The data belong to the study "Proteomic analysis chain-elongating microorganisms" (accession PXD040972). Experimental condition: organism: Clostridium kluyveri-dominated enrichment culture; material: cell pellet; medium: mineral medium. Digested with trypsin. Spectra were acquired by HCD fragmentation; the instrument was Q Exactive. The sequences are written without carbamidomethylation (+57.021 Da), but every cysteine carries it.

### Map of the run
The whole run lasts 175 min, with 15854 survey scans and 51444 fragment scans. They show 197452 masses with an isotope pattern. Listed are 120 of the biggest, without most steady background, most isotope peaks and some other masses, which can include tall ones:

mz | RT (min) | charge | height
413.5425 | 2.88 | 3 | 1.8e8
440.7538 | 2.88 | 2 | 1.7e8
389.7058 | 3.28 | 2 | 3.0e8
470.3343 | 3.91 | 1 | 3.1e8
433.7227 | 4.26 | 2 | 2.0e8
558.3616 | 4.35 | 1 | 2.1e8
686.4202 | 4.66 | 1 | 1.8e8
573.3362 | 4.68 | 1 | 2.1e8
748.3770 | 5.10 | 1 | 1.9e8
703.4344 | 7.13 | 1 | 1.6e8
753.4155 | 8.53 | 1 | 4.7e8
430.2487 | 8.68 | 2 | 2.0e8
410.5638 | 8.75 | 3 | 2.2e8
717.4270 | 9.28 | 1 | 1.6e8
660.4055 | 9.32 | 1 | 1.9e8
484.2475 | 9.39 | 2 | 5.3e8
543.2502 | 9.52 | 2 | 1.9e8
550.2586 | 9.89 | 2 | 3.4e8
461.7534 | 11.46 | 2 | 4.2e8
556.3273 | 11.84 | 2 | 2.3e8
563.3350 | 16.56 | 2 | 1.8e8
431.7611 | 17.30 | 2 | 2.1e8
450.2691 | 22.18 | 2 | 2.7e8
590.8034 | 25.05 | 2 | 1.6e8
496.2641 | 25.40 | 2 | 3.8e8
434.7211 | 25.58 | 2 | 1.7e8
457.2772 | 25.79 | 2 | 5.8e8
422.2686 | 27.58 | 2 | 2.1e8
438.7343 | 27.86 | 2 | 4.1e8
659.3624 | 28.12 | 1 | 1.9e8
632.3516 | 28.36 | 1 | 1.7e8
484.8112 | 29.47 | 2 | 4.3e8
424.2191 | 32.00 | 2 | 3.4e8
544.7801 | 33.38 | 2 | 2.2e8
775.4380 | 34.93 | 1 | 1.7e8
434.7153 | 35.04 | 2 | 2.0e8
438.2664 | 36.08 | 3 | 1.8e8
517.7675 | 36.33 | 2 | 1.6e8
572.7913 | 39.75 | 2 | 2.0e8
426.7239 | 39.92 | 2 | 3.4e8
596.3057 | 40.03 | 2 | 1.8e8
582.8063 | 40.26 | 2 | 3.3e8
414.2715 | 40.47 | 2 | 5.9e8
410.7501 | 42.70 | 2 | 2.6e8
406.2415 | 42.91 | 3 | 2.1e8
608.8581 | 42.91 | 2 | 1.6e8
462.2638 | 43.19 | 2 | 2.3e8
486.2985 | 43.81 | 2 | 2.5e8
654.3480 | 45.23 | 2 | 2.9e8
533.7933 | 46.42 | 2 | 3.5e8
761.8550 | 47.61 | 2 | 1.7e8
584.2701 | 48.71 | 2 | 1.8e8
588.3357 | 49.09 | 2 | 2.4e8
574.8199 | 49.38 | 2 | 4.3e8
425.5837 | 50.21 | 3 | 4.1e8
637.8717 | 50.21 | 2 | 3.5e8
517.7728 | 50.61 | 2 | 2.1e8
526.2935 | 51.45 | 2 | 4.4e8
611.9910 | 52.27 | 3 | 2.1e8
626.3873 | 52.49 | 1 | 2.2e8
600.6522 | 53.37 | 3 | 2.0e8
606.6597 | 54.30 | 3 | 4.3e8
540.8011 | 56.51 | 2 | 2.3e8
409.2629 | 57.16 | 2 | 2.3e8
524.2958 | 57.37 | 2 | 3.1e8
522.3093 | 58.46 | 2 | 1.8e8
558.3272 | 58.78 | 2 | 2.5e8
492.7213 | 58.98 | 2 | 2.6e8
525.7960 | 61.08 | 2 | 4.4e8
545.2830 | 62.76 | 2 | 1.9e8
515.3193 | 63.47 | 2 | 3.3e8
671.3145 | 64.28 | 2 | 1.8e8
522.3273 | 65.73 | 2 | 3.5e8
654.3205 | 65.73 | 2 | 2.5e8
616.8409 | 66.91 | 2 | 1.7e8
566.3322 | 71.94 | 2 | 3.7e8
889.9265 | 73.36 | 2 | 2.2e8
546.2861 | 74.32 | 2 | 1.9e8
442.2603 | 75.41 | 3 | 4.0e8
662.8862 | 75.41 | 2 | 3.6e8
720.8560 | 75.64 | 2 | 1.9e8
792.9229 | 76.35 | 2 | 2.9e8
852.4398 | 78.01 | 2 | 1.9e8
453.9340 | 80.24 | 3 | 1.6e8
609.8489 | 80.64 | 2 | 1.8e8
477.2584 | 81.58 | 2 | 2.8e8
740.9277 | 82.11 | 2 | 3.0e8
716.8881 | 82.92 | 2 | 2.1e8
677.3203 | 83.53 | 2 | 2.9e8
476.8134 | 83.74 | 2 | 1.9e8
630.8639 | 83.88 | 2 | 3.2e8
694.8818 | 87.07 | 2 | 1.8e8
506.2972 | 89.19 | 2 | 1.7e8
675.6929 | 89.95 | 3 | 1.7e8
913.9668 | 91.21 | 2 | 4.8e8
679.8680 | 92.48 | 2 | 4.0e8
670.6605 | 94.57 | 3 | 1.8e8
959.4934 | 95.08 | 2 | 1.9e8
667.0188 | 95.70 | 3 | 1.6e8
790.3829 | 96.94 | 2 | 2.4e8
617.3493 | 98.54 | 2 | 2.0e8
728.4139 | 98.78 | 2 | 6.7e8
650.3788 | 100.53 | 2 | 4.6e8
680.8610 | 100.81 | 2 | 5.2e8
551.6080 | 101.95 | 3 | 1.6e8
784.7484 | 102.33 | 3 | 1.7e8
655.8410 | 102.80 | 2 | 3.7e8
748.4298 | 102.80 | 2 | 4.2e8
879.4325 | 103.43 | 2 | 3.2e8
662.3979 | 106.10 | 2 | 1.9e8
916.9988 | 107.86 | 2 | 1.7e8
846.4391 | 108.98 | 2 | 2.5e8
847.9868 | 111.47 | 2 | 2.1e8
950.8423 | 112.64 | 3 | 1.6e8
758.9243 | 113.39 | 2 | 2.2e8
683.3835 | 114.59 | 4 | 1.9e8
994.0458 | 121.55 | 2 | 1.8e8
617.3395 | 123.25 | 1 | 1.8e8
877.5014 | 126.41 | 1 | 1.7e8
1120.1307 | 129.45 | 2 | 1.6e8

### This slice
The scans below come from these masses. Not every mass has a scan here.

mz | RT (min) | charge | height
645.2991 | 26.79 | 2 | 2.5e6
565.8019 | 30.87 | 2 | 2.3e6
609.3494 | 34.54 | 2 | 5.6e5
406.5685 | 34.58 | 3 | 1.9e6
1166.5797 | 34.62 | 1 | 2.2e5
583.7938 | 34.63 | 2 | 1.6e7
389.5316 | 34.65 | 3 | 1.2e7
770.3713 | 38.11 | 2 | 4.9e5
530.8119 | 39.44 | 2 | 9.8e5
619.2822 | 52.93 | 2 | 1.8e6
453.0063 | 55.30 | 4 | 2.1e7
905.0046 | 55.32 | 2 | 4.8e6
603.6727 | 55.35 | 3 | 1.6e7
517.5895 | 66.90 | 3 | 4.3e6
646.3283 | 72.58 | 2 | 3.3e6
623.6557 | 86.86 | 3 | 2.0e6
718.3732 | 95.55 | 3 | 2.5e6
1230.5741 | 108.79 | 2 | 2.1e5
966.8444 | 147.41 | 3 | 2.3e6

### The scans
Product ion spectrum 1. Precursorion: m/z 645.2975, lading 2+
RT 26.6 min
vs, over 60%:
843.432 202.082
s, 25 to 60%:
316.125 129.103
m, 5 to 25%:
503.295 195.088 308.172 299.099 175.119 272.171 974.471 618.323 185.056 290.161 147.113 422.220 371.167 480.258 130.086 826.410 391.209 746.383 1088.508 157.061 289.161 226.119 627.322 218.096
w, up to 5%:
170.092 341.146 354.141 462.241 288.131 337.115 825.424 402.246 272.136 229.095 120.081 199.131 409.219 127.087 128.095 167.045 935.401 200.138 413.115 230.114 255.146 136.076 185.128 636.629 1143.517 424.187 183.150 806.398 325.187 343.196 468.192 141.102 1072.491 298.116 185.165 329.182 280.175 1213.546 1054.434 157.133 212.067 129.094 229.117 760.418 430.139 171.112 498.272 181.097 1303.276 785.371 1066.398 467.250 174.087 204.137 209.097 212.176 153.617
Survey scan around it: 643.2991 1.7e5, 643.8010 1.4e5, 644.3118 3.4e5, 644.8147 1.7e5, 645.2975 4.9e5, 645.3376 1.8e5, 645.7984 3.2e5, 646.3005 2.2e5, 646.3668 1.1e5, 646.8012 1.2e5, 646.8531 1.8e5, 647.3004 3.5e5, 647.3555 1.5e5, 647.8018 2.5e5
Peptide: SNNMPQDTINR [secure]
Marked peaks: a2 = 174.087, y1 = 175.119, b2-NH3 = 185.056, b2 = 202.082, internal PQ = 226.119, internal NN = 229.095, y2-NH3 = 272.136, a3 = 288.131, y2 = 289.161, b3-H2O = 298.116, b3-NH3 = 299.099, b3 = 316.125, internal TIN = 329.182, internal PQD = 341.146, y3 = 402.246, y7++ = 422.220, b4-NH3 = 430.139, y4 = 503.295, y5 = 618.323, y6 = 746.383, y7-H2O = 825.424, y7-NH3 = 826.410, y7 = 843.432, y8 = 974.471, y9 = 1088.508

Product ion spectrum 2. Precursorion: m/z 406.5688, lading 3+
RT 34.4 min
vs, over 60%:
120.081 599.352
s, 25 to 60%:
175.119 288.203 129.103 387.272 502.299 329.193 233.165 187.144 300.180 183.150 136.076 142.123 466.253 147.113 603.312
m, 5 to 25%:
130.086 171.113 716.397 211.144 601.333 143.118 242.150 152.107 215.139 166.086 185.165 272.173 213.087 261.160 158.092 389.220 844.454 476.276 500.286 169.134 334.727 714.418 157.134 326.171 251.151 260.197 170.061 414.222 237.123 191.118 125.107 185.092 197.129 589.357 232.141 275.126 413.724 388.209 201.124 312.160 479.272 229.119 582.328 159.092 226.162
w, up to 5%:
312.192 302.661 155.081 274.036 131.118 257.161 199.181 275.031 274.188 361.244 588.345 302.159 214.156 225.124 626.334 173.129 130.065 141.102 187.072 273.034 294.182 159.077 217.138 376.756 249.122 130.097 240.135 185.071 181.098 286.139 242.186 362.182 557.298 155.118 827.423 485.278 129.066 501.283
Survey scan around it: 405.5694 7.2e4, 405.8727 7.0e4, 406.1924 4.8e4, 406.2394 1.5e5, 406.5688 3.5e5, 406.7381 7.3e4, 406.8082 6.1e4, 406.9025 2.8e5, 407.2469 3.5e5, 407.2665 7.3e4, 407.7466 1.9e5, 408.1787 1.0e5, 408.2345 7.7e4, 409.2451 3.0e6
Peptide: IFIQLHHPGR [secure]
Marked peaks: imm(F) = 120.081, y1-NH3 = 158.092, y1 = 175.119, y2 = 232.141, a2 = 233.165, b2 = 261.160, y5++ = 302.159, y3 = 329.193, internal LHH = 388.209, internal FIQ = 389.220, y7-NH3++ = 414.222, y4 = 466.253, y8++ = 479.272, b4-NH3 = 485.278, b4 = 502.299, y5 = 603.312, y6 = 716.397, y7-NH3 = 827.423, y7 = 844.454

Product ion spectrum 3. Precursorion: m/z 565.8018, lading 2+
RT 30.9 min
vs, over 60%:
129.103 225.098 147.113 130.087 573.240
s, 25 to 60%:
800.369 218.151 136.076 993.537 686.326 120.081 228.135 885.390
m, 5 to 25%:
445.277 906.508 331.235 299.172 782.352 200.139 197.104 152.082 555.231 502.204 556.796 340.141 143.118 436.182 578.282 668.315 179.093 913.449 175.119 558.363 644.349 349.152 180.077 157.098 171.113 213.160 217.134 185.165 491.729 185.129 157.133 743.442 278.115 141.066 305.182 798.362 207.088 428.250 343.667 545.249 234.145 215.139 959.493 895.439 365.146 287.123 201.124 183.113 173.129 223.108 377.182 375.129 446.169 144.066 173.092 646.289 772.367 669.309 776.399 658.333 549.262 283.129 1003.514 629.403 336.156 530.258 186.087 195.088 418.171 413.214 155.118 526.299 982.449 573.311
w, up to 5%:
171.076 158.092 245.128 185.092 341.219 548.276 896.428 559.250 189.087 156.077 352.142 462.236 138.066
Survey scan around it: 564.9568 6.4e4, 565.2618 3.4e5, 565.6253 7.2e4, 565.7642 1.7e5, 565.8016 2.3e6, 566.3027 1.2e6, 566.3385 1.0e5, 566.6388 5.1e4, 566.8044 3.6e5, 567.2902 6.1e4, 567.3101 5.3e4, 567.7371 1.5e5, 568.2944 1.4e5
Peptide: HSYNALNLAK [secure]
Marked peaks: y1-H2O = 129.103, y1-NH3 = 130.087, imm(Y) = 136.076, y1 = 147.113, internal AL-CO = 157.133, internal NA-CO = 158.092, internal AL = 185.129, internal NA = 186.087, a2 = 197.104, y2-H2O = 200.139, y2-NH3 = 201.124, b2-H2O = 207.088, y2 = 218.151, b2 = 225.098, internal LN = 228.135, internal YN = 278.115, b5++ = 287.123, internal NAL = 299.172, y3 = 331.235, internal LNL = 341.219, b6++ = 343.667, internal YNA = 349.152, internal SYN = 365.146, internal NALN = 413.214, y4-NH3 = 428.250, internal SYNA = 436.182, y4 = 445.277, internal YNAL = 462.236, b4 = 502.204, a5 = 545.249, b5-H2O = 555.231, precursor-H2O++ = 556.796, y5 = 558.363, b5 = 573.240, y6 = 629.403, a6 = 658.333, b6-H2O = 668.315, b6 = 686.326, y7 = 743.442, b7-H2O = 782.352, b7 = 800.369, b8-H2O = 895.439, b8-NH3 = 896.428, y8 = 906.508, b8 = 913.449, y9 = 993.537

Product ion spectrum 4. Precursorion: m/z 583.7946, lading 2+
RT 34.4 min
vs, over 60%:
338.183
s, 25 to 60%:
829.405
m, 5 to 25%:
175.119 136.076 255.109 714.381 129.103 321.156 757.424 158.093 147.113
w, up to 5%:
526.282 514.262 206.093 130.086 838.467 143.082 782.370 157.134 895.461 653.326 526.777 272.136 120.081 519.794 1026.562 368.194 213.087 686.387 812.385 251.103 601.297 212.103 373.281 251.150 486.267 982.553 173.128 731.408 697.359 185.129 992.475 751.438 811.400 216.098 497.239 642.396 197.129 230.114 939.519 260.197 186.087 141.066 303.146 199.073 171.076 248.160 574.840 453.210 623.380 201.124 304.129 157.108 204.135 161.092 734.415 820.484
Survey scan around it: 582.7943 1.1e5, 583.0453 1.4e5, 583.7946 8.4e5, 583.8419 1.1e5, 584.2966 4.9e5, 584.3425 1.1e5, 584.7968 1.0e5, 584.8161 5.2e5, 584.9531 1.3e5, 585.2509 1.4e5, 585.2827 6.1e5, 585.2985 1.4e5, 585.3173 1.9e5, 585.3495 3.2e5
Peptide: DRIESIDYR [secure]
Marked peaks: imm(Y) = 136.076, y1-H2O = 157.108, y1-NH3 = 158.093, internal SI-CO = 173.128, y1 = 175.119, internal SI = 201.124, b2-NH3 = 255.109, b2 = 272.136, y2-NH3 = 321.156, y2 = 338.183, b3-NH3 = 368.194, y3 = 453.210, a4 = 486.267, b4-NH3 = 497.239, b4 = 514.262, y8++ = 526.282, b5 = 601.297, y5 = 653.326, a6 = 686.387, b6-NH3 = 697.359, b6 = 714.381, y6 = 782.370, b7-H2O = 811.400, b7-NH3 = 812.385, b7 = 829.405, y7 = 895.461, b8 = 992.475

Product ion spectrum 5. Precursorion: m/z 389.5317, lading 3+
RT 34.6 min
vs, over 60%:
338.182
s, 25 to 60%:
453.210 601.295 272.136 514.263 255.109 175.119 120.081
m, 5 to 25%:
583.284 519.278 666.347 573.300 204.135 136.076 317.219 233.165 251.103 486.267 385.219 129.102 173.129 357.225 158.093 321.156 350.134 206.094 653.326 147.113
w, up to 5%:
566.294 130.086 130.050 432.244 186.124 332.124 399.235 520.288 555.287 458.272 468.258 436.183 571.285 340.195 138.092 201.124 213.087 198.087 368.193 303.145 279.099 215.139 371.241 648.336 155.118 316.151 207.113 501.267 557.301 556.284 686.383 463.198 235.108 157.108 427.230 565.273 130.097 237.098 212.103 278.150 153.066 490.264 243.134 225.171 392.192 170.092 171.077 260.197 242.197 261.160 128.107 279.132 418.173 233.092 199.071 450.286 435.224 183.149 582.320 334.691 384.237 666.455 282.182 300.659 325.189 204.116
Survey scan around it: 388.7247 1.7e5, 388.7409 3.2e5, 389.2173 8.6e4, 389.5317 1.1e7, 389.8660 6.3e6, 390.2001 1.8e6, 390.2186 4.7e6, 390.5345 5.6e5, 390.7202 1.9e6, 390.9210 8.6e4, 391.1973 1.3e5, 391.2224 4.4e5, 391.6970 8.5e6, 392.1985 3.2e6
Same neutral mass as scan 4, at another charge and at about the same time. Recurring here: that scan's b2, b4, b5, y1, y2, y3 and y5.
Peptide: DRIESIDYR [secure]
Marked peaks: imm(Y) = 136.076, y1-H2O = 157.108, y1-NH3 = 158.093, internal SI-CO = 173.129, y1 = 175.119, internal SI = 201.124, internal IE-CO = 215.139, internal IE = 243.134, internal DY-CO = 251.103, b2-NH3 = 255.109, b2 = 272.136, internal DY = 279.099, internal SID = 316.151, y2-NH3 = 321.156, y2 = 338.182, a3 = 357.225, b3-NH3 = 368.193, b3 = 385.219, internal RIE = 399.235, y3-NH3 = 436.183, y3 = 453.210, a4 = 486.267, b4 = 514.263, y4 = 566.294, a5 = 573.300, b5-H2O = 583.284, b5 = 601.295, y5 = 653.326

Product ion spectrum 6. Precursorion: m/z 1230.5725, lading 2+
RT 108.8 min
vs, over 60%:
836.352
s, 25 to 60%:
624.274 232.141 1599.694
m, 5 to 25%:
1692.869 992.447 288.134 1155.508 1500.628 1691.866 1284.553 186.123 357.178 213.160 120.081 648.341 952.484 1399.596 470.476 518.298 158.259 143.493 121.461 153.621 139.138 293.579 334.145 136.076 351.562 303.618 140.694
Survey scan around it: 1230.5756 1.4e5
Peptide: FGTVLENVVTDEYGVPDYNDGR isolated at M+1 [probable]
Marked peaks: imm(F) = 120.081, imm(Y) = 136.076, internal VL = 213.160, y2 = 232.141, b3-H2O = 288.134, internal LEN = 357.178, b5 = 518.298, y5 = 624.274, y7 = 836.352, y9 = 992.447, y10 = 1155.508, y11 = 1284.553, y13 = 1500.628, y14 = 1599.694

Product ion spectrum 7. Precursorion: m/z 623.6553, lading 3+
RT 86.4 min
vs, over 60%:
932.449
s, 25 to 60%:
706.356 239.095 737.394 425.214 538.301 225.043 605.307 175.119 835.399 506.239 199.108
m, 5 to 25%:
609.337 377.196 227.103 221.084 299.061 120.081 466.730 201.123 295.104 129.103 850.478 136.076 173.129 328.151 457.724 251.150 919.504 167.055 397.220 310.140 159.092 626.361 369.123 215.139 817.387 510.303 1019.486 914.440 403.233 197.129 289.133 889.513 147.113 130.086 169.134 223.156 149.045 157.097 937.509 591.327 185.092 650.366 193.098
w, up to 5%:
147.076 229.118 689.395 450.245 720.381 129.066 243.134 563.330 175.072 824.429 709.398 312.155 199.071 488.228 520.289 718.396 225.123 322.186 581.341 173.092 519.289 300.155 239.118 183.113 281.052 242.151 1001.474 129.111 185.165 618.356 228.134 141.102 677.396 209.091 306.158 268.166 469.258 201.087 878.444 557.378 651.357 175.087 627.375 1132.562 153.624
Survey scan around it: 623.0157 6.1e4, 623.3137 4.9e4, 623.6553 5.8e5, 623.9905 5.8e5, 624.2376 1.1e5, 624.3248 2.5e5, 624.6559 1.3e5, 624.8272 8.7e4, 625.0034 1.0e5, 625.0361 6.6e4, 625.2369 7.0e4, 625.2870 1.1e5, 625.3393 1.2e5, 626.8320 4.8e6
Peptide: unknown

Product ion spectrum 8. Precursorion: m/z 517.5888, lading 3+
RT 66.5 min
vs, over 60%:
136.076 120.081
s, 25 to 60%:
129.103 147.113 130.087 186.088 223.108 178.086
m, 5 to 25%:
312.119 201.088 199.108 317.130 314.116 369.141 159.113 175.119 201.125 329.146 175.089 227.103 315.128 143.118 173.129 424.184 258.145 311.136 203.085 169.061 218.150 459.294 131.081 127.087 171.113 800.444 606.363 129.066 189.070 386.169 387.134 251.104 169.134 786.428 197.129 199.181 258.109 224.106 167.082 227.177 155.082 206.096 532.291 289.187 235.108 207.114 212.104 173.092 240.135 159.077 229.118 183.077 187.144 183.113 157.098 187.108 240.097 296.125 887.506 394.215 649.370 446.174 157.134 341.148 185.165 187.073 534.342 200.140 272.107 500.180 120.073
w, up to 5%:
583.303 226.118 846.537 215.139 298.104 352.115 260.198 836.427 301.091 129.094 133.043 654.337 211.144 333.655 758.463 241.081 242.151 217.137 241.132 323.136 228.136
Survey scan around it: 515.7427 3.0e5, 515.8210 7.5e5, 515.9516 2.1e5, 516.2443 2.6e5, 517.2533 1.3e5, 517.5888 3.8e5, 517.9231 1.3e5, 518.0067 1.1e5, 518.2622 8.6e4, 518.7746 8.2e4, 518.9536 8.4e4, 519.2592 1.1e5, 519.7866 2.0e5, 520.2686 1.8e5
Peptide: YSPECIGHFGLAAK isolated at M+1 [secure]
Marked peaks: imm(F) = 120.081, y1-H2O = 129.103, y1-NH3 = 130.087, imm(C(cam)) = 133.043, imm(Y) = 136.076, y1 = 147.113, y2-H2O = 200.140, y2-NH3 = 201.125, y2 = 218.150, a2 = 223.108, internal GLA = 242.151, b2 = 251.104, y3 = 289.187, internal PEC = 387.134, y5 = 459.294, y6 = 606.363, y8 = 800.444

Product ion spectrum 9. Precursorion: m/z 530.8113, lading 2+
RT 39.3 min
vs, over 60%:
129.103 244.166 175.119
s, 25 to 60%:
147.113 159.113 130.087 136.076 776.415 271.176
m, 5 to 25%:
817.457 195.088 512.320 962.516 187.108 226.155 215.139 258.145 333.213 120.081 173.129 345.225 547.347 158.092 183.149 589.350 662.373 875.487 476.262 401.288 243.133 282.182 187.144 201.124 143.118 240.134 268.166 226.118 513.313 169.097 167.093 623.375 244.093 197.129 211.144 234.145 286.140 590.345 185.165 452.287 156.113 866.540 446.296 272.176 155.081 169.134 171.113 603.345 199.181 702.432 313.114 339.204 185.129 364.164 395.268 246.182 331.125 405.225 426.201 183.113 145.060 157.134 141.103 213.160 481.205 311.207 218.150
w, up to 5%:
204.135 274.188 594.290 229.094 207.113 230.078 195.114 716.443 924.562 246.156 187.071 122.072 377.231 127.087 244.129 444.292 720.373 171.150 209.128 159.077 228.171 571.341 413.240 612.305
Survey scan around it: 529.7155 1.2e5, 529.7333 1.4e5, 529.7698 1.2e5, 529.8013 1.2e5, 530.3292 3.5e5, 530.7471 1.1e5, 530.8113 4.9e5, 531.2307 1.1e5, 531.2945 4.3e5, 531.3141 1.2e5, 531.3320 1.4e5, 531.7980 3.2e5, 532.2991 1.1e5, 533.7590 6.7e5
Peptide: HGPIALIDPK [secure]
Marked peaks: y1-H2O = 129.103, y1-NH3 = 130.087, y1 = 147.113, a2 = 167.093, b2 = 195.088, y2-H2O = 226.155, y2 = 244.166, internal GPI = 268.166, internal PIA = 282.182, internal GPIA = 339.204, a4 = 377.231, internal PIAL = 395.268, b4 = 405.225, internal ALID = 413.240, b5 = 476.262, b6-H2O = 571.341, b6 = 589.350, internal PIALID = 623.375, b7 = 702.432, b8 = 817.457, y8 = 866.540
Another precursor seems to contribute: VSVNDTISVK (2+), giving b2 = 187.108, y2 = 246.182, y3 = 333.213, y4 = 446.296, y5 = 547.347, y6 = 662.373, y7 = 776.415, y8 = 875.487, y9 = 962.516

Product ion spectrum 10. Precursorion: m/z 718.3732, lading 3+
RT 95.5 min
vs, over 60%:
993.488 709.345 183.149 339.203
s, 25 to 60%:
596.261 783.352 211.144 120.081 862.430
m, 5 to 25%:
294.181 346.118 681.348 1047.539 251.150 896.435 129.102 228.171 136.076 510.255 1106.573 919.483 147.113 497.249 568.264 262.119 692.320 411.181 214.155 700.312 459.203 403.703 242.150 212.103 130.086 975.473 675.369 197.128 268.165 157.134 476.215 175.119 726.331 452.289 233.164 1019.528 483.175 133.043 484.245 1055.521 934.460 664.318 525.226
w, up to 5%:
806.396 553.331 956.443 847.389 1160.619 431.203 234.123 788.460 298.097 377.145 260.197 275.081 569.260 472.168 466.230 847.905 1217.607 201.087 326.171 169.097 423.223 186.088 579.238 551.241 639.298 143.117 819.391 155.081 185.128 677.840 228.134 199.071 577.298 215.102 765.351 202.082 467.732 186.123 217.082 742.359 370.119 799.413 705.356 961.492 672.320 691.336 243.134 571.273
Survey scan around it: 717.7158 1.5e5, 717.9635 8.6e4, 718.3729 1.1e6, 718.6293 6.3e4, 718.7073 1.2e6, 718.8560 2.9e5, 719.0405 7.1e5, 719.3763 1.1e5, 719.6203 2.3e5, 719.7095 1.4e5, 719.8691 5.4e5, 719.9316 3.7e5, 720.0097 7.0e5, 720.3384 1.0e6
Peptide: LHCNAIPIQIPIGSESEFK [secure]
Marked peaks: imm(F) = 120.081, y1-H2O = 129.102, y1-NH3 = 130.086, imm(C(cam)) = 133.043, y1 = 147.113, internal AI-CO = 157.134, internal IP-CO = 183.149, internal AI = 185.128, internal NA = 186.088, internal SE-H2O = 199.071, internal IP = 211.144, internal IQ-CO = 214.155, internal SE = 217.082, internal IQ = 242.150, b2 = 251.150, internal PIG = 268.165, internal CN = 275.081, y2 = 294.181, internal HC = 298.097, internal PIQ = 339.203, internal CNA = 346.118, b7++ = 403.703, b3 = 411.181, y3 = 423.223, internal IPIQ = 452.289, internal CNAI = 459.203, internal HCNA = 483.175, y9++ = 497.249, y4 = 510.255, b4 = 525.226, a5 = 568.264, internal PIGSES = 571.273, b5-NH3 = 579.238, b5 = 596.261, y5 = 639.298, a6 = 681.348, b6-H2O = 691.336, b6-NH3 = 692.320, b6 = 709.345, y6 = 726.331, y7 = 783.352, b7 = 806.396, y8 = 896.435, b8 = 919.483, y9-H2O = 975.473, y9 = 993.488, b9 = 1047.539, y10 = 1106.573, b10 = 1160.619, y11-NH3 = 1217.607

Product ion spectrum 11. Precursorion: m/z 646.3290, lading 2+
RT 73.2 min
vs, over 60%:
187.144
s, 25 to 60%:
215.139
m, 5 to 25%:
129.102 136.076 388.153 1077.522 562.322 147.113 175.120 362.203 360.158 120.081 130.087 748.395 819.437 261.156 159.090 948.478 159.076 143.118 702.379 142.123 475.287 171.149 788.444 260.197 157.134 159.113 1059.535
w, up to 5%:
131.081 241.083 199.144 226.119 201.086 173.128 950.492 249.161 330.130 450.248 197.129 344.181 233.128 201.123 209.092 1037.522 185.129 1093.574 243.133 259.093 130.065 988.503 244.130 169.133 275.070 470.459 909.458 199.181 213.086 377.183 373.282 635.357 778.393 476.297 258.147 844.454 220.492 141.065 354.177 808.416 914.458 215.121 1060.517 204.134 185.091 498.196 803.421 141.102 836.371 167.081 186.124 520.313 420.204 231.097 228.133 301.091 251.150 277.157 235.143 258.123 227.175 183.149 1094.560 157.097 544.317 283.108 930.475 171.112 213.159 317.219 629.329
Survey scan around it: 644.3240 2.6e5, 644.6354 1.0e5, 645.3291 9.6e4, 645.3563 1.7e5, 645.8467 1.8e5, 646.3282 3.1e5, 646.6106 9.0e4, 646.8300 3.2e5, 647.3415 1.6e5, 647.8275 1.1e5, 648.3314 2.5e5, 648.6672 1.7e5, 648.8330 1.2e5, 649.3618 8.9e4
Peptide: TLEEAWSLTNK [secure]
Marked peaks: y1-H2O = 129.102, y1-NH3 = 130.087, y1 = 147.113, imm(W) = 159.090, internal SL-CO = 173.128, a2 = 187.144, b2-H2O = 197.129, internal EA = 201.086, internal SL = 201.123, b2 = 215.139, internal EE-CO = 231.097, internal EE-H2O = 241.083, internal LE = 243.133, y2-NH3 = 244.130, internal AW = 258.123, internal EE = 259.093, y2 = 261.156, internal EEA = 330.130, b3 = 344.181, y3 = 362.203, y4 = 475.287, y5 = 562.322, y6 = 748.395, y7 = 819.437, y8 = 948.478, y9 = 1077.522

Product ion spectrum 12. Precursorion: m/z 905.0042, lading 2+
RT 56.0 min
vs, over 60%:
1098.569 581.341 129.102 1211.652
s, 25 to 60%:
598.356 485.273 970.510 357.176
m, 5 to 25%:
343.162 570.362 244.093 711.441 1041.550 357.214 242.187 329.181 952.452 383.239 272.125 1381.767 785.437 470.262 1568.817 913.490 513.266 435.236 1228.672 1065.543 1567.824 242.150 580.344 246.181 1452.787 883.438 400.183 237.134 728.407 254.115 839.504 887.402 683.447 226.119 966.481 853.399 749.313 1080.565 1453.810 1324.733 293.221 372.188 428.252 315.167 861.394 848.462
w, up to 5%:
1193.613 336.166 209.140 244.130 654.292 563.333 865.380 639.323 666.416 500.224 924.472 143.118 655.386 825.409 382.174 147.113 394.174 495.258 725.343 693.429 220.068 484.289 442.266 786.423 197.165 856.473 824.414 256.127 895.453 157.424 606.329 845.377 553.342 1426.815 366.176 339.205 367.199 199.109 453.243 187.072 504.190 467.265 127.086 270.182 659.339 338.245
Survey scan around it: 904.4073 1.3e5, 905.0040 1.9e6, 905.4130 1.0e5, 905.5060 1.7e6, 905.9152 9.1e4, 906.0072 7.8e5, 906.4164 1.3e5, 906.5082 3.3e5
Peptide: IKDAGIIGAGGAGFPTHVK [secure]
Marked peaks: y1-H2O = 129.102, y1 = 147.113, internal DA = 187.072, internal PT = 199.109, internal HV-CO = 209.140, internal HV = 237.134, internal AGI = 242.150, b2 = 242.187, internal DAG = 244.093, internal KD = 244.130, y2 = 246.181, internal KDA = 315.167, internal PTH = 336.166, b3-H2O = 339.205, internal DAGI = 357.176, b3 = 357.214, internal KDAG = 372.188, y3 = 383.239, b4 = 428.252, internal PTHV = 435.236, b5-H2O = 467.265, y4 = 484.289, b5 = 485.273, y5-H2O = 563.333, a6 = 570.362, b6-H2O = 580.344, y5 = 581.341, b6 = 598.356, y13++ = 606.329, a7 = 683.447, b7-H2O = 693.429, b7 = 711.441, y6 = 728.407, y7 = 785.437, b9 = 839.504, y18++ = 848.462, y8 = 856.473, y9 = 913.490, y10 = 970.510, y11 = 1041.550, y12-H2O = 1080.565, y12 = 1098.569, y13 = 1211.652, b14 = 1228.672, y14 = 1324.733, y15 = 1381.767, y16 = 1452.787, y17 = 1567.824, y17 M+1 = 1568.817

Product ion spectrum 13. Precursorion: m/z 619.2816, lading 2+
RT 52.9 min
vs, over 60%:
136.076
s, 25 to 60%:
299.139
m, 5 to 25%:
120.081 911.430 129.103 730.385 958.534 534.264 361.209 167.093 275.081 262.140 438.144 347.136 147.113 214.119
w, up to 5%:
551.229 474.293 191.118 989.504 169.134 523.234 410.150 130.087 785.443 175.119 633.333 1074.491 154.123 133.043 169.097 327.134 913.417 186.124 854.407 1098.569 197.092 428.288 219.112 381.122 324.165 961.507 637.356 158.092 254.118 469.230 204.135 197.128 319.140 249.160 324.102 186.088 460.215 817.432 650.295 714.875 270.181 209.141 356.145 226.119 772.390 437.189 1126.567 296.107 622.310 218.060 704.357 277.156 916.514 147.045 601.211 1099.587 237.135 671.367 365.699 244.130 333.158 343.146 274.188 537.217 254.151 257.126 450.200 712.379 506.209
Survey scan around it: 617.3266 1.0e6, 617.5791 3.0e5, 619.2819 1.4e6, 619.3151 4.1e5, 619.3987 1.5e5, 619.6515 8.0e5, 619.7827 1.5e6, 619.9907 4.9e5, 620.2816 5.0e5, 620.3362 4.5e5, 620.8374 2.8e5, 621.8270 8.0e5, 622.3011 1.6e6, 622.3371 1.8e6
Peptide: YYGGCYIVDK [secure]
Marked peaks: y1-H2O = 129.103, y1-NH3 = 130.087, imm(C(cam)) = 133.043, imm(Y) = 136.076, y1 = 147.113, internal GC = 218.060, y2-H2O = 244.130, internal YI-CO = 249.160, y2 = 262.140, internal GGC = 275.081, internal YI = 277.156, internal CY-CO = 296.107, a2 = 299.139, internal CY = 324.102, b2 = 327.134, y3 = 361.209, internal GCY = 381.122, internal YGGC = 438.144, y4 = 474.293, b5 = 601.211, y5 = 637.356, y7 = 854.407, y8 = 911.430, y9 = 1074.491

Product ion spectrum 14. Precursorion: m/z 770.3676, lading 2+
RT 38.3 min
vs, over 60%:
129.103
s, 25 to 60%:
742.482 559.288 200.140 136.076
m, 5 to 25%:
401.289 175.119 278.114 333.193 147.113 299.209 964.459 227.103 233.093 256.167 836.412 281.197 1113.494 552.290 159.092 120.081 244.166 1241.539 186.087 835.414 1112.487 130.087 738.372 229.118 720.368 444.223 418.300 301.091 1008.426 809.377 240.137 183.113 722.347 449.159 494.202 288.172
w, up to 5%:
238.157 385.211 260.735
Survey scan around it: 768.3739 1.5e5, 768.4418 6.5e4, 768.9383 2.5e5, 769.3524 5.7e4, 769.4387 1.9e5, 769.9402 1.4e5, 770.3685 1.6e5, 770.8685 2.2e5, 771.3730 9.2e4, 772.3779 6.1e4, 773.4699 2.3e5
Peptide: AKVESESSYPEWK [secure]
Marked peaks: y1-H2O = 129.103, y1-NH3 = 130.087, imm(Y) = 136.076, y1 = 147.113, imm(W) = 159.092, b2-NH3 = 183.113, b2 = 200.140, b3-H2O = 281.197, b3 = 299.209, y2 = 333.193, y3-H2O = 444.223, y4 = 559.288, y5 = 722.347, y6 = 809.377, y8-NH3 = 1008.426, y9 = 1112.487, y10 = 1241.539

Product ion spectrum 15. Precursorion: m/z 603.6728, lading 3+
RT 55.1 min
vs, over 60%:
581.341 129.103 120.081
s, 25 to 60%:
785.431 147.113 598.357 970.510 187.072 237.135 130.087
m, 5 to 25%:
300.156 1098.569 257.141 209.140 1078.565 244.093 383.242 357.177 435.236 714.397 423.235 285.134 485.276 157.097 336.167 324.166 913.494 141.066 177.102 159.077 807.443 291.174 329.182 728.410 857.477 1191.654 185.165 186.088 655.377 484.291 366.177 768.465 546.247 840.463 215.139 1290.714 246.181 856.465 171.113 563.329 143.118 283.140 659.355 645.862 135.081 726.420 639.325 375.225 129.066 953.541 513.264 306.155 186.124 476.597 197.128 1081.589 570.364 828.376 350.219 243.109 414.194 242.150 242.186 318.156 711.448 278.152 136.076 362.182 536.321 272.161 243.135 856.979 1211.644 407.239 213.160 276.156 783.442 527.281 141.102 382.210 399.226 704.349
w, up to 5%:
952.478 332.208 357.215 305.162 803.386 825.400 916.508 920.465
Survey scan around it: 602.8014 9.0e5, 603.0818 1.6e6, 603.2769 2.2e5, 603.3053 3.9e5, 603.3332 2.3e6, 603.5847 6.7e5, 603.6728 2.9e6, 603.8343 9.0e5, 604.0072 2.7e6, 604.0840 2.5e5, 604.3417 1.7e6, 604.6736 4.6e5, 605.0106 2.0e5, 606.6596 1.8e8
The same neutral mass as scan 12, in a different charge state. The peaks in common include that scan's y5, y6, y7, y8, y9, y10, y12 and y13.
Peptide: IKDAGIIGAGGAGFPTHVK [secure]
Marked peaks: imm(F) = 120.081, y1-H2O = 129.103, y1-NH3 = 130.087, y1 = 147.113, internal GAG = 186.088, internal AGI = 242.150, b2 = 242.186, internal GAGG = 243.109, internal DAG = 244.093, y2 = 246.181, y5++ = 291.174, internal PTH-H2O = 318.156, internal PTH = 336.167, internal DAGI = 357.177, b3 = 357.215, y3 = 383.242, internal PTHV = 435.236, y4 = 484.291, b5 = 485.276, y5-H2O = 563.329, a6 = 570.364, y5 = 581.341, b6 = 598.357, b7 = 711.448, y6 = 728.410, b8 = 768.465, y7 = 785.431, y8 = 856.465, y9 = 913.494, b11 = 953.541, y10 = 970.510, b13 = 1081.589, y12 = 1098.569, y13 = 1211.644

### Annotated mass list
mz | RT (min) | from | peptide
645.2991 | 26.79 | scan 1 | SNNMPQDTINR
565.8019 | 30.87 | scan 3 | HSYNALNLAK
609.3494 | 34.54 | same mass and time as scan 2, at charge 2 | IFIQLHHPGR
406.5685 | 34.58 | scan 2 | IFIQLHHPGR
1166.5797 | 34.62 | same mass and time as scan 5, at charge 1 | DRIESIDYR
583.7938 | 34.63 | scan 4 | DRIESIDYR
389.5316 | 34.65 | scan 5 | DRIESIDYR
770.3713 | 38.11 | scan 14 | AKVESESSYPEWK
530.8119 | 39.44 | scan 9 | HGPIALIDPK
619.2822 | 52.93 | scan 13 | YYGGCYIVDK
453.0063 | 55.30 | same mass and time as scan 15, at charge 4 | IKDAGIIGAGGAGFPTHVK
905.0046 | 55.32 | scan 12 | IKDAGIIGAGGAGFPTHVK
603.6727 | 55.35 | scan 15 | IKDAGIIGAGGAGFPTHVK
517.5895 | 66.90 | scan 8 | YSPECIGHFGLAAK isolated at M+1
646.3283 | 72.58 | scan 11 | TLEEAWSLTNK
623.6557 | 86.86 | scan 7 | unlabelled
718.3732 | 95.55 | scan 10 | LHCNAIPIQIPIGSESEFK
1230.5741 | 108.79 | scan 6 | FGTVLENVVTDEYGVPDYNDGR isolated at M+1
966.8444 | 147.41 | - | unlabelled